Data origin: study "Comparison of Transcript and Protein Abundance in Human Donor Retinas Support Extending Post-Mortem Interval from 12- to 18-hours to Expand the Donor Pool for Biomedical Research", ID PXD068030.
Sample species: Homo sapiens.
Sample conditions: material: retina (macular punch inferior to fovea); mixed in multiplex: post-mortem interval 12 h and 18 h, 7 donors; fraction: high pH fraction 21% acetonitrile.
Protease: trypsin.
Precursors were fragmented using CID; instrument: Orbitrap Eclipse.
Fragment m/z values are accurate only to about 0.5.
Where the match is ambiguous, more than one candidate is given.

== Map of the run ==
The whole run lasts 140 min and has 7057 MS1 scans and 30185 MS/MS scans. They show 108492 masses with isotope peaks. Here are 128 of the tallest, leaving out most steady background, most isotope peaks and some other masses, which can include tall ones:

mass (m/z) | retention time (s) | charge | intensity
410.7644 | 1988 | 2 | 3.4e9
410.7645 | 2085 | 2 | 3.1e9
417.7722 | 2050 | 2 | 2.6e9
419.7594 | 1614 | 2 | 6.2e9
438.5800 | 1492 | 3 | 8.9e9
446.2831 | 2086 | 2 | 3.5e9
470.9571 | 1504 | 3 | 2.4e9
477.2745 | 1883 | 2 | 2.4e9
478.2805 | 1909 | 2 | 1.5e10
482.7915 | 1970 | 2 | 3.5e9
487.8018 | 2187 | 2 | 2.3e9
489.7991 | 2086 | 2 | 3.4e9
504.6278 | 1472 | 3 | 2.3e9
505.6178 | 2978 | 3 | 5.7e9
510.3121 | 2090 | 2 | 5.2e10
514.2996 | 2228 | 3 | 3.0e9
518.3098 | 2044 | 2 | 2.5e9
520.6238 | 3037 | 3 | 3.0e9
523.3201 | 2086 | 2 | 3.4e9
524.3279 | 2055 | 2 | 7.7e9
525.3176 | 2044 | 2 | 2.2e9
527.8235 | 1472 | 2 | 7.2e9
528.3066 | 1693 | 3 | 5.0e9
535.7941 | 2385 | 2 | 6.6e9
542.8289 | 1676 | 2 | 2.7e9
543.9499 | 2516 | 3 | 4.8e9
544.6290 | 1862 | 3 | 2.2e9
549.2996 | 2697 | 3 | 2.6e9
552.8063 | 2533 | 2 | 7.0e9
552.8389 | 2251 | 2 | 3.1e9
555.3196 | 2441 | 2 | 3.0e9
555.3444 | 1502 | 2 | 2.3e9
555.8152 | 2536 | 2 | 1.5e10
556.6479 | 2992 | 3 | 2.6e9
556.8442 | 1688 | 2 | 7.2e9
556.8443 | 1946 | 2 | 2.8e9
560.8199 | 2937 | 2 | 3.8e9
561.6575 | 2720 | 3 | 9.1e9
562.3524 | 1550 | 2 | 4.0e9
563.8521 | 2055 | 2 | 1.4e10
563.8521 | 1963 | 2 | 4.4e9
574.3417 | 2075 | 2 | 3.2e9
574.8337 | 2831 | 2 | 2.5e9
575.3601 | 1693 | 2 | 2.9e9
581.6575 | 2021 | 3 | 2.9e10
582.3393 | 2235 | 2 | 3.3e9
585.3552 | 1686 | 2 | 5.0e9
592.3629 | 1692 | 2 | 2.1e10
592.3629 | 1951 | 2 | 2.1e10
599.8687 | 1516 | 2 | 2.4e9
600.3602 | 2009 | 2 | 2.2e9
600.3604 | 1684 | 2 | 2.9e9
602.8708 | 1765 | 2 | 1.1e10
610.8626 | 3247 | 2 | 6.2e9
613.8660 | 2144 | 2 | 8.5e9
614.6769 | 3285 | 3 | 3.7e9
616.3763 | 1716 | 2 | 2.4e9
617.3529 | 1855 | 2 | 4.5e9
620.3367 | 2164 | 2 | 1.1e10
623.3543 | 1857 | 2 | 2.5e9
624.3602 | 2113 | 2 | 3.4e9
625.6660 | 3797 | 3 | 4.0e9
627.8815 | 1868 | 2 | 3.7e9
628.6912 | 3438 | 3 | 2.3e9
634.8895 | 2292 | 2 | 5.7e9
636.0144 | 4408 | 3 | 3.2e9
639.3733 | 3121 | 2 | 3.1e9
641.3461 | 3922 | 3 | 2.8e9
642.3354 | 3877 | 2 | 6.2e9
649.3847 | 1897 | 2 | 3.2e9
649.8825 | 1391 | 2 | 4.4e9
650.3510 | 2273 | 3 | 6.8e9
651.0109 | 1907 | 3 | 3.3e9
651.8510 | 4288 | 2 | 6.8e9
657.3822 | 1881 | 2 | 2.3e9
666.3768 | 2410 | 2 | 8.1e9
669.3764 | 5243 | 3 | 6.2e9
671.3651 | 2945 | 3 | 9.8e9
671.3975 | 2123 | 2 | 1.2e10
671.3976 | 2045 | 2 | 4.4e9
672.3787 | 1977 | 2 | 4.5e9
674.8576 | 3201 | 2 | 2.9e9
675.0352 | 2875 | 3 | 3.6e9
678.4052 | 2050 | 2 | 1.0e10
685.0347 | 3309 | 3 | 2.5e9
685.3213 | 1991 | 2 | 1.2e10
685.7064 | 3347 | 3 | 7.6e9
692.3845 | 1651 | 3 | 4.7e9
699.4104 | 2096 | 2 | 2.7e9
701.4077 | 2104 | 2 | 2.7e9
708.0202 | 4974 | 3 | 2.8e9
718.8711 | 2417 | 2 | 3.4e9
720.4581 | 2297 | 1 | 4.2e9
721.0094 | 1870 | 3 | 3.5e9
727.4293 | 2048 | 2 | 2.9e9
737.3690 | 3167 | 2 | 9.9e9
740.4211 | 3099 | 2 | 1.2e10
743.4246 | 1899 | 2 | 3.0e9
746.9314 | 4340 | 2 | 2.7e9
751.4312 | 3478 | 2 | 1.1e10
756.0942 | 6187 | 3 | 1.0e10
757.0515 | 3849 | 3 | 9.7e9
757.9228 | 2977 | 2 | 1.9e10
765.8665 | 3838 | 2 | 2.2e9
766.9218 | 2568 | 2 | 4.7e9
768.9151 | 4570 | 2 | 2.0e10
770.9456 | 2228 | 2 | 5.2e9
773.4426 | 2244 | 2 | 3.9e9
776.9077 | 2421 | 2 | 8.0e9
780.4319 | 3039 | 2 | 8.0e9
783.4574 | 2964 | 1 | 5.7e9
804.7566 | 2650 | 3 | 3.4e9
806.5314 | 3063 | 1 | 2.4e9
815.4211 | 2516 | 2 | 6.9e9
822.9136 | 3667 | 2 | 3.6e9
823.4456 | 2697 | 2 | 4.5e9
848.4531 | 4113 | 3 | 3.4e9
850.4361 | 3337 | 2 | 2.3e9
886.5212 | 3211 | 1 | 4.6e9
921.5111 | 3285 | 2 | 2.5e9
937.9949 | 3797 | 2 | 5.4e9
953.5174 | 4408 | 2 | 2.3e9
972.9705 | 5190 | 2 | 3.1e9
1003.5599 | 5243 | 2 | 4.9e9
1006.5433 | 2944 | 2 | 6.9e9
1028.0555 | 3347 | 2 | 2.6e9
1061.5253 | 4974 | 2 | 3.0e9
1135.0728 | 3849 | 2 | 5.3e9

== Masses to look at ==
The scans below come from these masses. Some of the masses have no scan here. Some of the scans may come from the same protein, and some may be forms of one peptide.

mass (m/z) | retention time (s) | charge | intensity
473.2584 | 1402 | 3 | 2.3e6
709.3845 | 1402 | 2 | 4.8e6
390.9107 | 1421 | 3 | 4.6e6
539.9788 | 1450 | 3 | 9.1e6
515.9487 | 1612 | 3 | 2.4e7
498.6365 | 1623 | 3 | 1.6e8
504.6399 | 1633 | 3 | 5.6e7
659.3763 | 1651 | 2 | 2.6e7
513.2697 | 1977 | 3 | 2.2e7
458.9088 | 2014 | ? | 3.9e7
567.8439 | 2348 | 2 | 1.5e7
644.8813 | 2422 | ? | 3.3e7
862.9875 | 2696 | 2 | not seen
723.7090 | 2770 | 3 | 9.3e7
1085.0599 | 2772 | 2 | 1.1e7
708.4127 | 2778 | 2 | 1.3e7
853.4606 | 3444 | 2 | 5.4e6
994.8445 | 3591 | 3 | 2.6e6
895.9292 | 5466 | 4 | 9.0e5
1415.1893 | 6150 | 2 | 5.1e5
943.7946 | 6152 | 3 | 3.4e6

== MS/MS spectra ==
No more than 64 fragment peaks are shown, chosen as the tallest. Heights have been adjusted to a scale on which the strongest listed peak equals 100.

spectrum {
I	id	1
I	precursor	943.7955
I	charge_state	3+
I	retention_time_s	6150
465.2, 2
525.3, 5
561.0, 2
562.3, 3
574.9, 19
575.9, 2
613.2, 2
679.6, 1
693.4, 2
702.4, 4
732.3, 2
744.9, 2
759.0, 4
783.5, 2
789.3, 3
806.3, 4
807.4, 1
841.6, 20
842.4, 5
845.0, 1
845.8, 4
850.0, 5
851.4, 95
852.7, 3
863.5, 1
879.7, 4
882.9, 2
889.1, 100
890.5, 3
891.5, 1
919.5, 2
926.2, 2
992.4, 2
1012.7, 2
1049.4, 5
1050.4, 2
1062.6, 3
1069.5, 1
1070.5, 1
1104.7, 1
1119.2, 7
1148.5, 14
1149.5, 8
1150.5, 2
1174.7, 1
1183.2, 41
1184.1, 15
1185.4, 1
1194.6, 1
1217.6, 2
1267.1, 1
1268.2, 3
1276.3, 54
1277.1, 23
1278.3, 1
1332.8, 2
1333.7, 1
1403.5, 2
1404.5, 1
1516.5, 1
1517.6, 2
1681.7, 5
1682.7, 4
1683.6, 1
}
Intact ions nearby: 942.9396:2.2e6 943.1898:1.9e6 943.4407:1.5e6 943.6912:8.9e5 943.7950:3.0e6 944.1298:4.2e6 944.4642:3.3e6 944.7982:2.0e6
What it could be:
1. [+304.2071]-EQPFGEGVPLDGDDPEHIQWIF (prob. 0.99)
Peak identities:
1681.7 → y14
841.6 → y14²⁺
919.5 → y16²⁺
562.3 → b2
806.3 → b4
1049.4 → b7
525.3 → b7²⁺
1148.5 → b8
574.9 → b8²⁺
1062.6 → b17²⁺
1119.2 → b18²⁺
1183.2 → b19²⁺
1276.3 → b20²⁺
789.3 → b4-NH3
807.4 → b4+i
1050.4 → b7+i
1149.5 → b8+i
1682.7 → y14+i

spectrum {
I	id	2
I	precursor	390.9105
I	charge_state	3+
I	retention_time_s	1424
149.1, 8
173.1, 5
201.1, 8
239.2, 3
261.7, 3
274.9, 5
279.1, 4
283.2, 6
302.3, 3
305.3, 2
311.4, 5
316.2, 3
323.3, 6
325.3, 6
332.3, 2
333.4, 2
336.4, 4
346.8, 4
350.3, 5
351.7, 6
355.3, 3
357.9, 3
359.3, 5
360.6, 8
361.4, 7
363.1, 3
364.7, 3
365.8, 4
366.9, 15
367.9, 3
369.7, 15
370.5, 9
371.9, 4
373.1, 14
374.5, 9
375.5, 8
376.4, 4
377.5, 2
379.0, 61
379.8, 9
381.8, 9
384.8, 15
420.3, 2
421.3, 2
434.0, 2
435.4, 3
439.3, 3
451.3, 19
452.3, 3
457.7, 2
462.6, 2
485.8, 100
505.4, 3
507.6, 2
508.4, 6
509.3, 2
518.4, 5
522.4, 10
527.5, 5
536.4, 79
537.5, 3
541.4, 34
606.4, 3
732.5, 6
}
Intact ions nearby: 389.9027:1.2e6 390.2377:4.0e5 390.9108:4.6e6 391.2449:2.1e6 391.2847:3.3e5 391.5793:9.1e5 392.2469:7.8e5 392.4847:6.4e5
What it could be:
1. VTTHPLAK[+304.2071] (prob. 0.98)
Peak identities:
451.3 → y1
522.4 → y2
732.5 → y4
366.9 → y4²⁺
485.8 → y6²⁺
201.1 → b2
439.3 → b4
360.6 → b7²⁺
505.4 → y2-NH3
536.4 → y7²⁺ or b5
452.3 → y1+i

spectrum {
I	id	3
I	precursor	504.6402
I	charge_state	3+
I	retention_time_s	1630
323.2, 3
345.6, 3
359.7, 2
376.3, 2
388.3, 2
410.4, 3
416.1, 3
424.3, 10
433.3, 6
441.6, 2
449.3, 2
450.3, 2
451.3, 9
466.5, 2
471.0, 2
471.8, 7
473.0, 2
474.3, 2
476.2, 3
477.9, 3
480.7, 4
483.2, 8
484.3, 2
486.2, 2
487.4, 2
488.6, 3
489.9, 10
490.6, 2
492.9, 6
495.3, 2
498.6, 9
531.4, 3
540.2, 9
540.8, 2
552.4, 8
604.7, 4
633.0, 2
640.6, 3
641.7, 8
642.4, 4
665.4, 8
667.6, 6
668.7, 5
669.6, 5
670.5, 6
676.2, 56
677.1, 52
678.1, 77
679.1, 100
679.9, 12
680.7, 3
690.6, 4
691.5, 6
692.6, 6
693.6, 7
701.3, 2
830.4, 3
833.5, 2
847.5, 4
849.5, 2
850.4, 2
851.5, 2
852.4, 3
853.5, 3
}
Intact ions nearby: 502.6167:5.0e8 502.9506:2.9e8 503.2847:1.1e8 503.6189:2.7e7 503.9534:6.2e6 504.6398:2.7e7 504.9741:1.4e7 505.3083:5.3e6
What it could be:
1. [+304.2071]-QREELTK[+304.2071] (prob. 0.90)
Peak identities:
451.3 → y1
552.4 → y2
665.4 → y3
540.2 → y6²⁺
847.5 → b4
424.3 → b4²⁺
498.6 → parent-H2O³⁺

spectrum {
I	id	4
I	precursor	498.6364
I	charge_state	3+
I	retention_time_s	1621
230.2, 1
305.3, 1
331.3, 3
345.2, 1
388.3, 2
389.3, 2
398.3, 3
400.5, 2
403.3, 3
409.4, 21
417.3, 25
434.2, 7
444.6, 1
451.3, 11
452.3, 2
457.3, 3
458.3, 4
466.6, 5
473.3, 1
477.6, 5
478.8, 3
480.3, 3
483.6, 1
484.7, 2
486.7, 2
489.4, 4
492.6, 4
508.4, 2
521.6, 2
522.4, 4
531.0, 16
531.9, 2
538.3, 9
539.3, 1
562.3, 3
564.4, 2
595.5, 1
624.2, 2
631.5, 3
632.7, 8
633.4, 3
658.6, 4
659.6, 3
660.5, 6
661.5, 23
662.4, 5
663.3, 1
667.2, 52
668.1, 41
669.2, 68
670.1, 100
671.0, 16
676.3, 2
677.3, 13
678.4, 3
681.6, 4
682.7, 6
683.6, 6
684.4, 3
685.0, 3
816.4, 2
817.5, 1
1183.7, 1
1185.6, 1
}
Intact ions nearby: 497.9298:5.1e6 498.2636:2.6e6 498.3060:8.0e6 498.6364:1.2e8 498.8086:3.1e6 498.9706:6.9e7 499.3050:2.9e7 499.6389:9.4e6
What it could be:
1. [+304.2071]-EQDRPLK[+304.2071] (prob. 0.99)
Peak identities:
451.3 → y1
661.5 → y3
331.3 → y3²⁺
409.4 → y4²⁺
531.0 → y6²⁺
562.3 → b2
677.3 → b3
417.3 → b4²⁺
816.4 → b4-NH3
452.3 → y1+i
662.4 → y3+i
678.4 → b3+i

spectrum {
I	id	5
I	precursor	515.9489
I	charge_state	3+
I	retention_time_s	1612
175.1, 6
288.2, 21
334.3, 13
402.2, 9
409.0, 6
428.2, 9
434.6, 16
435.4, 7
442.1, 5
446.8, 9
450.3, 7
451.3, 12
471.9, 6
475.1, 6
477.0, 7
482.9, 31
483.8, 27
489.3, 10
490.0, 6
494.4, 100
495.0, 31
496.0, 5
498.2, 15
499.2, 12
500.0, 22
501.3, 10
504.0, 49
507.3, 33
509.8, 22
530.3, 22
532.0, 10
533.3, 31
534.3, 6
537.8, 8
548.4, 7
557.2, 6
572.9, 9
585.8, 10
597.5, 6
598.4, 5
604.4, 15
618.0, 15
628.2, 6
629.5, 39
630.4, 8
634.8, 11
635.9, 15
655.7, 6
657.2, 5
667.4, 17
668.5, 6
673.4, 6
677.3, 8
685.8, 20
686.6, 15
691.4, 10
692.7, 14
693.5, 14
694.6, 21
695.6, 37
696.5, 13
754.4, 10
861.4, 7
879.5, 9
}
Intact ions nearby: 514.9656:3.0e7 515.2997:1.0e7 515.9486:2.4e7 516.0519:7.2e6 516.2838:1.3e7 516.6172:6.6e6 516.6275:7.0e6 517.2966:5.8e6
What it could be:
1. [+304.2071]-LDASTSHQNLR (prob. 0.99)
Peak identities:
175.1 → y1
288.2 → y2
402.2 → y3
530.3 → y4
667.4 → y5
334.3 → y5²⁺
754.4 → y6
428.2 → y7²⁺
471.9 → y8²⁺
507.3 → y9²⁺
533.3 → b2
604.4 → b3
691.4 → b4
879.5 → b6
572.9 → b8²⁺
673.4 → b4-H2O
534.3 → b2+i
668.5 → y5+i

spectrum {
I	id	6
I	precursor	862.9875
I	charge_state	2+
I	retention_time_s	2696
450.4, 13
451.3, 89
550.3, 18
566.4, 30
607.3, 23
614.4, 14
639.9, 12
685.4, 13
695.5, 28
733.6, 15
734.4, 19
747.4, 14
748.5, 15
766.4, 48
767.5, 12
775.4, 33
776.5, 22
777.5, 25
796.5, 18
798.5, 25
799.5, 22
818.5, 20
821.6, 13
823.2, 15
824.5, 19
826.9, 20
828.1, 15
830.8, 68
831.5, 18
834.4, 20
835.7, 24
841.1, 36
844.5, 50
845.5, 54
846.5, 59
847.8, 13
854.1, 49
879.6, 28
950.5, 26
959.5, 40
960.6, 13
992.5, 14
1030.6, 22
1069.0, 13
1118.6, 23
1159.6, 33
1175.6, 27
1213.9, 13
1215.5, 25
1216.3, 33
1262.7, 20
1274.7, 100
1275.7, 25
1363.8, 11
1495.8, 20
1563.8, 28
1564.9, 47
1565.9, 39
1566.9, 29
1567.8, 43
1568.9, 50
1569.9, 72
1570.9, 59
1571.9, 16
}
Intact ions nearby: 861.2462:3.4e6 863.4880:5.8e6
What it could be:
1. [+304.2071]-GTSGPAALAEDK[+304.2071] (prob. 0.99)
Peak identities:
451.3 → y1
566.4 → y2
695.5 → y3
766.4 → y4
879.6 → y5
950.5 → y6
1118.6 → y8
1175.6 → y9
1262.7 → y10
1363.8 → y11
550.3 → b3
607.3 → b4
775.4 → b6
846.5 → b7
959.5 → b8
1030.6 → b9
1159.6 → b10
1274.7 → b11
748.5 → y4-H2O
818.5 → a7
854.1 → parent-H2O²⁺
767.5 → y4+i
960.6 → b8+i
1275.7 → b11+i

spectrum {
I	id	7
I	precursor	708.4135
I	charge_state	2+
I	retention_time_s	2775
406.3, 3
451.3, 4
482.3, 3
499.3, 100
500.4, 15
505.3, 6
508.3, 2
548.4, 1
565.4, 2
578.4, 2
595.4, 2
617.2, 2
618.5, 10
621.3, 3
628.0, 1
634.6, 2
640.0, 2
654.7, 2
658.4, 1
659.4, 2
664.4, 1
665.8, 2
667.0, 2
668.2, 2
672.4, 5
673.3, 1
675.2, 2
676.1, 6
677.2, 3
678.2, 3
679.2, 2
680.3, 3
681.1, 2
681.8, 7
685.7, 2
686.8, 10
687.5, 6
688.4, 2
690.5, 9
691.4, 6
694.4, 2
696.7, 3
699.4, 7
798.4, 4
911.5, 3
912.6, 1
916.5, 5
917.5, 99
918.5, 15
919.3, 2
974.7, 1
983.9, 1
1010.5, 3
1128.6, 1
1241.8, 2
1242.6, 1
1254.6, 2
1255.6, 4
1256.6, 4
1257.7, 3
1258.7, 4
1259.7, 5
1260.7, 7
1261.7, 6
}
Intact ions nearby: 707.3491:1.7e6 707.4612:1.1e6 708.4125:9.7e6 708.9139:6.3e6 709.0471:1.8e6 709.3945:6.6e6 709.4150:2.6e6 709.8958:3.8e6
What it could be:
1. [+304.2071]-TVISPDPNLR (prob. 0.99)
Peak identities:
499.3 → y4
798.4 → y7
911.5 → y8
1010.5 → y9
406.3 → b1
505.3 → b2
618.5 → b3
917.5 → b6
1128.6 → b8
1241.8 → b9
482.3 → y4-NH3
687.5 → b4-H2O
699.4 → parent-H2O²⁺
500.4 → y4+i
912.6 → y8+i
918.5 → b6+i
1242.6 → b9+i

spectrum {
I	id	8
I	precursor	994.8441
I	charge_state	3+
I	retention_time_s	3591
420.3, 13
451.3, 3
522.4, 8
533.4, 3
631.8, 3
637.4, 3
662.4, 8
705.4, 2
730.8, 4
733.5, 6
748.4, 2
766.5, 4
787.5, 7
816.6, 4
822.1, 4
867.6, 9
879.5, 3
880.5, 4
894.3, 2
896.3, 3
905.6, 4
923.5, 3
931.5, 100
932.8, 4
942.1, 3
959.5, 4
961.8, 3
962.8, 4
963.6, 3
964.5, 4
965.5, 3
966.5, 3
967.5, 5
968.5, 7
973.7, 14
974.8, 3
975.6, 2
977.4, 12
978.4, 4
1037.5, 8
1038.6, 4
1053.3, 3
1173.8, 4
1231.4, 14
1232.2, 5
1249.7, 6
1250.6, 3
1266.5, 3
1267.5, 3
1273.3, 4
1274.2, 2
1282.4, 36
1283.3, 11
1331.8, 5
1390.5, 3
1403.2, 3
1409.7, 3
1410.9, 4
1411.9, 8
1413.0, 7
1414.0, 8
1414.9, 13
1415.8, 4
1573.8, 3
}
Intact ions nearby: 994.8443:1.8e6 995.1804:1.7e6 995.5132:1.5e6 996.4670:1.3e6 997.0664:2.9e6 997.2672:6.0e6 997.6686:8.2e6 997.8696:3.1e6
What it could be:
1. [+304.2071]-DPVQC[+57.0215]SRDVVIC[+57.0215]PDASLEDAK[+304.2071] (prob. 0.99)
Peak identities:
451.3 → y1
522.4 → y2
637.4 → y3
766.5 → y4
879.5 → y5
966.5 → y6
1037.5 → y7
1249.7 → y9
1409.7 → y10
705.4 → y10²⁺
1282.4 → y20²⁺
420.3 → b1
1573.8 → b11
787.5 → b11²⁺
867.6 → b12²⁺
973.7 → b14²⁺
1173.8 → b18²⁺
1231.4 → b19²⁺
748.4 → y4-H2O
1038.6 → y7+i
1250.6 → y9+i

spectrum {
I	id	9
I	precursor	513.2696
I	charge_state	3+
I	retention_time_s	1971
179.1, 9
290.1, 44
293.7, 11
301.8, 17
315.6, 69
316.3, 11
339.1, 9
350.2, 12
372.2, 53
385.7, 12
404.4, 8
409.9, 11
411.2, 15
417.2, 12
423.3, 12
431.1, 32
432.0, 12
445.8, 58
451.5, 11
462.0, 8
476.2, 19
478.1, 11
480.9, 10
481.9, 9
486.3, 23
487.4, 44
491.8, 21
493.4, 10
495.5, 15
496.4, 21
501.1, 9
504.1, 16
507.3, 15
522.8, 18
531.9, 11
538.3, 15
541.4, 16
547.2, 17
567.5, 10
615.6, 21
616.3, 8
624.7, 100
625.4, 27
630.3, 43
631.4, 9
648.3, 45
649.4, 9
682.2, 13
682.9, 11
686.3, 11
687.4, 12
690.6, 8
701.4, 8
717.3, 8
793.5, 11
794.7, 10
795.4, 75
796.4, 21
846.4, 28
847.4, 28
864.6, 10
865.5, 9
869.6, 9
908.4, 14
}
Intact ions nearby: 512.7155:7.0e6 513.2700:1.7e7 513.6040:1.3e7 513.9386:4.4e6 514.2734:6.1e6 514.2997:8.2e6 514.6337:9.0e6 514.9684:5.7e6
What it could be:
1. [+304.2071]-STHIFTAADDR (prob. 0.99)
Peak identities:
290.1 → y2
476.2 → y4
547.2 → y5
648.3 → y6
795.4 → y7
908.4 → y8
493.4 → b2
630.3 → b3
372.2 → b4²⁺
445.8 → b5²⁺
496.4 → b6²⁺
531.9 → b7²⁺
567.5 → b8²⁺
624.7 → b9²⁺
487.4 → b6-H2O²⁺
315.6 → b3²⁺ or y6-H2O²⁺
507.3 → parent-H2O³⁺
631.4 → b3+i
649.4 → y6+i
796.4 → y7+i

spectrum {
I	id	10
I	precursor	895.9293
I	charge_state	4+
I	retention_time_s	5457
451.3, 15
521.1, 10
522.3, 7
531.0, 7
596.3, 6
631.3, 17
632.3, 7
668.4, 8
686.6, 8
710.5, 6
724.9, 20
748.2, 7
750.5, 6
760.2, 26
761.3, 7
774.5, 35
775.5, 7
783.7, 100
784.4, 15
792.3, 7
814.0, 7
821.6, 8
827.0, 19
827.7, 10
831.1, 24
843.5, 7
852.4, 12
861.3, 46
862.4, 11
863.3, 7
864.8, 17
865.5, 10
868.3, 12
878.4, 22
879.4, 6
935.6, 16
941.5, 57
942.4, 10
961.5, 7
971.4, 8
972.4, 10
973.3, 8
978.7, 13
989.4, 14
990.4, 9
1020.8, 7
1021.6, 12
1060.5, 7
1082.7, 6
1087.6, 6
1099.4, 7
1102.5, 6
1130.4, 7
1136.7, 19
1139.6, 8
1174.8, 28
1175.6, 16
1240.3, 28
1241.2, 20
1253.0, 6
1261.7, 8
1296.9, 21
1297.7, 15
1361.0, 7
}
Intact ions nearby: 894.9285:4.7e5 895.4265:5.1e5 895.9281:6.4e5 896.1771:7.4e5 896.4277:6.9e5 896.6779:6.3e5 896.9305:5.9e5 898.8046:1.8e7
What it could be:
1. [+304.2071]-IIDEEGVESINDMFHENAMLQTENN[+0.9840]NLR (prob. 0.35)
2. [+304.2071]-IIDEEGVESINDMFHENAMLQTENNN[+0.9840]LR (prob. 0.25)
3. [+304.2071]-IIDEEGVESINDMFHENAMLQTEN[+0.9840]NNLR (prob. 0.20)
The peaks do not settle the modification site.
Peak identities under the best match:
631.3 → y5
760.2 → y6
861.3 → y7
989.4 → y8
1102.5 → y9
774.5 → y13²⁺
961.5 → b6
1060.5 → b7
1174.8 → b18²⁺
1240.3 → b19²⁺
1296.9 → b20²⁺
971.4 → y8-H2O
972.4 → y8-NH3
632.3 → y5+i
761.3 → y6+i
862.4 → y7+i
973.3 → y8-NH3+i
990.4 → y8+i

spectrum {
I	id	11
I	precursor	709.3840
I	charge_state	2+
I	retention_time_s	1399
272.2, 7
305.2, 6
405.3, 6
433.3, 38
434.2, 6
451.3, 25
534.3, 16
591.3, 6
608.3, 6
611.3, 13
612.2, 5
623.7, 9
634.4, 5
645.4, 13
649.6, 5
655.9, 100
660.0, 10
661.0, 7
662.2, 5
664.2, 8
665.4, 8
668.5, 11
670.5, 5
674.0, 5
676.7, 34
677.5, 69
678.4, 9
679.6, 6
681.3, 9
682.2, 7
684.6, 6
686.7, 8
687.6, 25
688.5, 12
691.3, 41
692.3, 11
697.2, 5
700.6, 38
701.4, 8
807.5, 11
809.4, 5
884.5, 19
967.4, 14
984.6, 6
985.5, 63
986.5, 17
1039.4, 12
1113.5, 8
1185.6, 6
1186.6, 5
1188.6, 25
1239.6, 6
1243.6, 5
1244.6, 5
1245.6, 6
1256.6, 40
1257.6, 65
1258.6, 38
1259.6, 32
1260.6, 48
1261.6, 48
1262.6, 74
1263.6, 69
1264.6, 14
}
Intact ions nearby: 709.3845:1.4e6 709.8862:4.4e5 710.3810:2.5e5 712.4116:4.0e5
What it could be:
1. [+304.2071]-QTGN[+0.9840]TC[+57.0215]K[+304.2071] (prob. 0.90)
Peak identities:
451.3 → y1
611.3 → y2
884.5 → y5
985.5 → y6
433.3 → b1
534.3 → b2
591.3 → b3
807.5 → b5
967.4 → b6
809.4 → y4-H2O
405.3 → a1
700.6 → parent-H2O²⁺
612.2 → y2+i
986.5 → y6+i

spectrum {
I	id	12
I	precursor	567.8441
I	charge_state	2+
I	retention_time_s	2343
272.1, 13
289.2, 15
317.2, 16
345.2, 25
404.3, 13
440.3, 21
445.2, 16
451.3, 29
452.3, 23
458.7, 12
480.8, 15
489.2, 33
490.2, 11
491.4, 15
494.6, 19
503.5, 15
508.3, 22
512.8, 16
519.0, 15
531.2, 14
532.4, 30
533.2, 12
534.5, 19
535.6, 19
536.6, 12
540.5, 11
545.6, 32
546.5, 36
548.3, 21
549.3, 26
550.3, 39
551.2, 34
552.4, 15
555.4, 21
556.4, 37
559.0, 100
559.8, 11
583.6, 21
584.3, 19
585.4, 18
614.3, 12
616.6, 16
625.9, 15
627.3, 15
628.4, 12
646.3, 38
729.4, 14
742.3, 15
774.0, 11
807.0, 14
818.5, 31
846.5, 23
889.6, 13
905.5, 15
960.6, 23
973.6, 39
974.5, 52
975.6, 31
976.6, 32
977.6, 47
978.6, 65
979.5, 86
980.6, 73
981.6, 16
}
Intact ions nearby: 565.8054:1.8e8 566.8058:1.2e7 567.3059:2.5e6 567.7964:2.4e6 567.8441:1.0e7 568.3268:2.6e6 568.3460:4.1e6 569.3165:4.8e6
What it could be:
1. [+304.2071]-TLGIEAAR (prob. 0.85)
Peak identities:
317.2 → y3
729.4 → y7
818.5 → b5
889.6 → b6
960.6 → b7
491.4 → a2
548.3 → a3
559.0 → parent-H2O²⁺

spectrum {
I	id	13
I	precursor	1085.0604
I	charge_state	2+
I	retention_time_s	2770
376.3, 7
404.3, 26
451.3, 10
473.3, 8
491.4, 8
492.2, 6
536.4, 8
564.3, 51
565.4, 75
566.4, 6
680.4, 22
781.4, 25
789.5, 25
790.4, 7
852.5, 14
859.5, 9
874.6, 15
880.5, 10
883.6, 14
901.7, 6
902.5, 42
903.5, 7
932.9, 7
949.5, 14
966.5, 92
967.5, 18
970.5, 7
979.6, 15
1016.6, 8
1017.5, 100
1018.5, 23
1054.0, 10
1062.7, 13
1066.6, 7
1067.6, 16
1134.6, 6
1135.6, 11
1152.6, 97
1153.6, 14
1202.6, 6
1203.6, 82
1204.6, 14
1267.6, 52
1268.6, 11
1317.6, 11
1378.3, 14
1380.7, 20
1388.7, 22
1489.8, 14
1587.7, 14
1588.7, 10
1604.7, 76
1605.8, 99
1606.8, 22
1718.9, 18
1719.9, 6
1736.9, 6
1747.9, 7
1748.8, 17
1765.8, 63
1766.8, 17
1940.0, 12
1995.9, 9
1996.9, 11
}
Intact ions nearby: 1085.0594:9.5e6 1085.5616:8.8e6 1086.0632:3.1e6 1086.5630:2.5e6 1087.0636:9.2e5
What it could be:
1. [+304.2071]-VC[+57.0215]PQIDADNATDNK[+304.2071] (prob. 0.99)
Peak identities:
451.3 → y1
565.4 → y2
680.4 → y3
781.4 → y4
852.5 → y5
966.5 → y6
1152.6 → y8
1267.6 → y9
1380.7 → y10
1605.8 → y12
1765.8 → y13
883.6 → y13²⁺
404.3 → b1
564.3 → b2
789.5 → b4
902.5 → b5
1017.5 → b6
1203.6 → b8
1317.6 → b9
1388.7 → b10
1489.8 → b11
1604.7 → b12
1718.9 → b13
949.5 → y6-NH3
1134.6 → y8-H2O
1135.6 → y8-NH3
1747.9 → y13-H2O
1748.8 → y13-NH3
1587.7 → b12-NH3
376.3 → a1
536.4 → a2
874.6 → a5
566.4 → y2+i
790.4 → b4+i
903.5 → b5+i
967.5 → y6+i
1018.5 → b6+i
1153.6 → y8+i
1204.6 → b8+i
1268.6 → y9+i
1588.7 → b12-NH3+i
1606.8 → y12+i
1719.9 → b13+i
1766.8 → y13+i

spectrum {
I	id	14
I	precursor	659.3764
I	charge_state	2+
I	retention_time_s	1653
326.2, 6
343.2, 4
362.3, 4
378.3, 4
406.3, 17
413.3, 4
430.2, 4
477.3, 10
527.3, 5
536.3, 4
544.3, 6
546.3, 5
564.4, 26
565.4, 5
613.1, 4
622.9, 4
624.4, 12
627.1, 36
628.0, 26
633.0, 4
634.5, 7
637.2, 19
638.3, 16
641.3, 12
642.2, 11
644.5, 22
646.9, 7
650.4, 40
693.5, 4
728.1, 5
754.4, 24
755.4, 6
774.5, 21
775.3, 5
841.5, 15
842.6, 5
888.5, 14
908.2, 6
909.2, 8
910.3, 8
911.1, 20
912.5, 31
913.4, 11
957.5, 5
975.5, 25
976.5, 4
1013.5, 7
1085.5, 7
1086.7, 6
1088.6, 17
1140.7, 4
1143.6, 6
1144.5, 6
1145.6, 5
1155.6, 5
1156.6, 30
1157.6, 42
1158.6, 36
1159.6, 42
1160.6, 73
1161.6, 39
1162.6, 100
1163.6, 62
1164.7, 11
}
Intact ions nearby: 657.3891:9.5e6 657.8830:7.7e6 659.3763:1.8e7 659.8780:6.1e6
What it could be:
1. [+304.2071]-TASPINSPAR (prob. 0.99)
Peak identities:
343.2 → y3
430.2 → y4
544.3 → y5
754.4 → y7
841.5 → y8
912.5 → y9
406.3 → b1
477.3 → b2
564.4 → b3
774.5 → b5
888.5 → b6
975.5 → b7
1143.6 → b9
326.2 → y3-NH3
527.3 → y5-NH3
546.3 → b3-H2O
957.5 → b7-H2O
378.3 → a1
536.3 → a3
650.4 → parent-H2O²⁺
565.4 → b3+i
755.4 → y7+i
775.3 → b5+i
842.6 → y8+i
913.4 → y9+i
976.5 → b7+i

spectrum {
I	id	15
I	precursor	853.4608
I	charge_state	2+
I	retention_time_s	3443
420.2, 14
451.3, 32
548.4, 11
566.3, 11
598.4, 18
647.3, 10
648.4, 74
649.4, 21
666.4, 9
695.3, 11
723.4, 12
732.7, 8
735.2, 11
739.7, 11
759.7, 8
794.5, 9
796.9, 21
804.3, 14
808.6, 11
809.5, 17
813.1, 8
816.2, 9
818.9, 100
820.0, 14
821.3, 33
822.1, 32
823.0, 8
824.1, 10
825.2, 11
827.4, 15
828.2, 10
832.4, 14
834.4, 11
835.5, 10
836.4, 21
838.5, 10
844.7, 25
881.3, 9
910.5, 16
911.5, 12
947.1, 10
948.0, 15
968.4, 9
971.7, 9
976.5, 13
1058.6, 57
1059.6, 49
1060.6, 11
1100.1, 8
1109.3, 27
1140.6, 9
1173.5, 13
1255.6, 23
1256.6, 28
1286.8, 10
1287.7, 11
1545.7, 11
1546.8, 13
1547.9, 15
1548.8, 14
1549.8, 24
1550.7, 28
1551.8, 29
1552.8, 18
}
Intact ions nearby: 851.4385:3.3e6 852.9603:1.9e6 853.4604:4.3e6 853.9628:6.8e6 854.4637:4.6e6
What it could be:
1. [+304.2071]-DLN[+0.9840]SYLEDK[+304.2071] (prob. 0.99)
Peak identities:
451.3 → y1
566.3 → y2
695.3 → y3
808.6 → y4
971.7 → y5
1058.6 → y6
1173.5 → y7
1286.8 → y8
420.2 → b1
648.4 → b3
1140.6 → b7
1255.6 → b8
548.4 → y2-H2O
844.7 → parent-H2O²⁺
649.4 → b3+i

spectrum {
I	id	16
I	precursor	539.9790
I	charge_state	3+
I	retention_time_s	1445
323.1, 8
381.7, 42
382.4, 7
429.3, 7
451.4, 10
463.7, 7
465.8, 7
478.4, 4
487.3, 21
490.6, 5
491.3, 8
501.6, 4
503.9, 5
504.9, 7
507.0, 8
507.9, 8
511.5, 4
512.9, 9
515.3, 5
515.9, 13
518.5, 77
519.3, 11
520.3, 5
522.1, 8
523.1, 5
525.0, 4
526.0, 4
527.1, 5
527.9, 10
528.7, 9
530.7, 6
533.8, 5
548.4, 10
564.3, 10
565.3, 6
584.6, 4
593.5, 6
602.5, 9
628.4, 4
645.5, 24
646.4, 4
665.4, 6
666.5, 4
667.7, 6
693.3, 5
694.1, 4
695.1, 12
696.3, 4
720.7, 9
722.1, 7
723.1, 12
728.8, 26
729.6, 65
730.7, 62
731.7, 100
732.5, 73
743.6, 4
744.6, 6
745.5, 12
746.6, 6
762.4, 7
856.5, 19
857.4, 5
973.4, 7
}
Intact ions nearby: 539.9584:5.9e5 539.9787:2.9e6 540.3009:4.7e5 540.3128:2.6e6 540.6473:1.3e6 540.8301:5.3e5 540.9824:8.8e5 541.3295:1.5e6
What it could be:
1. [+304.2071]-ADRDPNPPK[+304.2071] (prob. 0.95)
Peak identities:
451.4 → y1
548.4 → y2
645.5 → y3
856.5 → y5
564.3 → y7²⁺
491.3 → b2
762.4 → b4
381.7 → b4²⁺
973.4 → b6
487.3 → b6²⁺
628.4 → y3-NH3
646.4 → y3+i
857.4 → y5+i

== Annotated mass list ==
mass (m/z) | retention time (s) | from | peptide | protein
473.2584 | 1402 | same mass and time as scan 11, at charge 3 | [+304.2071]-QTGN[+0.9840]TC[+57.0215]K[+304.2071] | SYP
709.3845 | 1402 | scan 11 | [+304.2071]-QTGN[+0.9840]TC[+57.0215]K[+304.2071] | SYP
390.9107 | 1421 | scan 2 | VTTHPLAK[+304.2071] | PARK7
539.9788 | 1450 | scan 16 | [+304.2071]-ADRDPNPPK[+304.2071] | POLR3A
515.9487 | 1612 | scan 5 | [+304.2071]-LDASTSHQNLR | FSD1
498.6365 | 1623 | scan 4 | [+304.2071]-EQDRPLK[+304.2071] | PEBP1
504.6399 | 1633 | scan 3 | [+304.2071]-QREELTK[+304.2071] | KIF21A
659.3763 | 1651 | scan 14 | [+304.2071]-TASPINSPAR | FSD1
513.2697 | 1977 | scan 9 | [+304.2071]-STHIFTAADDR | KIF21A
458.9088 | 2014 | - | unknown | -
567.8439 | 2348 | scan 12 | [+304.2071]-TLGIEAAR | POLR3A
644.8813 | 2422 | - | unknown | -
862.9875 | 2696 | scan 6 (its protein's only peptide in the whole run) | [+304.2071]-GTSGPAALAEDK[+304.2071] | TUB (rests on one peptide)
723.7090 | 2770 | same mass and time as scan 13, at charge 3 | [+304.2071]-VC[+57.0215]PQIDADNATDNK[+304.2071] | KIF21A
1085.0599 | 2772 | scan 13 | [+304.2071]-VC[+57.0215]PQIDADNATDNK[+304.2071] | KIF21A
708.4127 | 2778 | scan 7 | [+304.2071]-TVISPDPNLR | POLR3A
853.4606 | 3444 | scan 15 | [+304.2071]-DLN[+0.9840]SYLEDK[+304.2071] | EEF1E1
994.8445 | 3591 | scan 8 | [+304.2071]-DPVQC[+57.0215]SRDVVIC[+57.0215]PDASLEDAK[+304.2071] | PARK7
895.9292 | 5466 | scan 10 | [+304.2071]-IIDEEGVESINDMFHENAMLQTENN[+0.9840]NLR (site uncertain) | KIF21A
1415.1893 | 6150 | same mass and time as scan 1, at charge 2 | [+304.2071]-EQPFGEGVPLDGDDPEHIQWIF | UBA3
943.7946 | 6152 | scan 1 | [+304.2071]-EQPFGEGVPLDGDDPEHIQWIF | UBA3

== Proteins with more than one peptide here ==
- Scans 2 and 8: 2 peptides of Parkinson disease protein 7 (PARK7, Q99497). These scans cover residues 42-62 and 123-130 of its 189 residues.
- Scans 3, 9, 10 and 13: 4 peptides of Kinesin-like protein KIF21A (KIF21A, Q7Z4S6). These scans cover residues 239-252, 409-436, 953-959 and 1636-1646 of its 1674 residues.
- Scans 5 and 14: 2 peptides of Fibronectin type III and SPRY domain-containing protein 1 (FSD1, Q9BTV5). These scans cover residues 272-282 and 311-320 of its 496 residues.
- Scans 7, 12 and 16: 3 peptides of DNA-directed RNA polymerase III subunit RPC1 (POLR3A, O14802). These scans cover residues 367-376, 1257-1264 and 1366-1374 of its 1390 residues.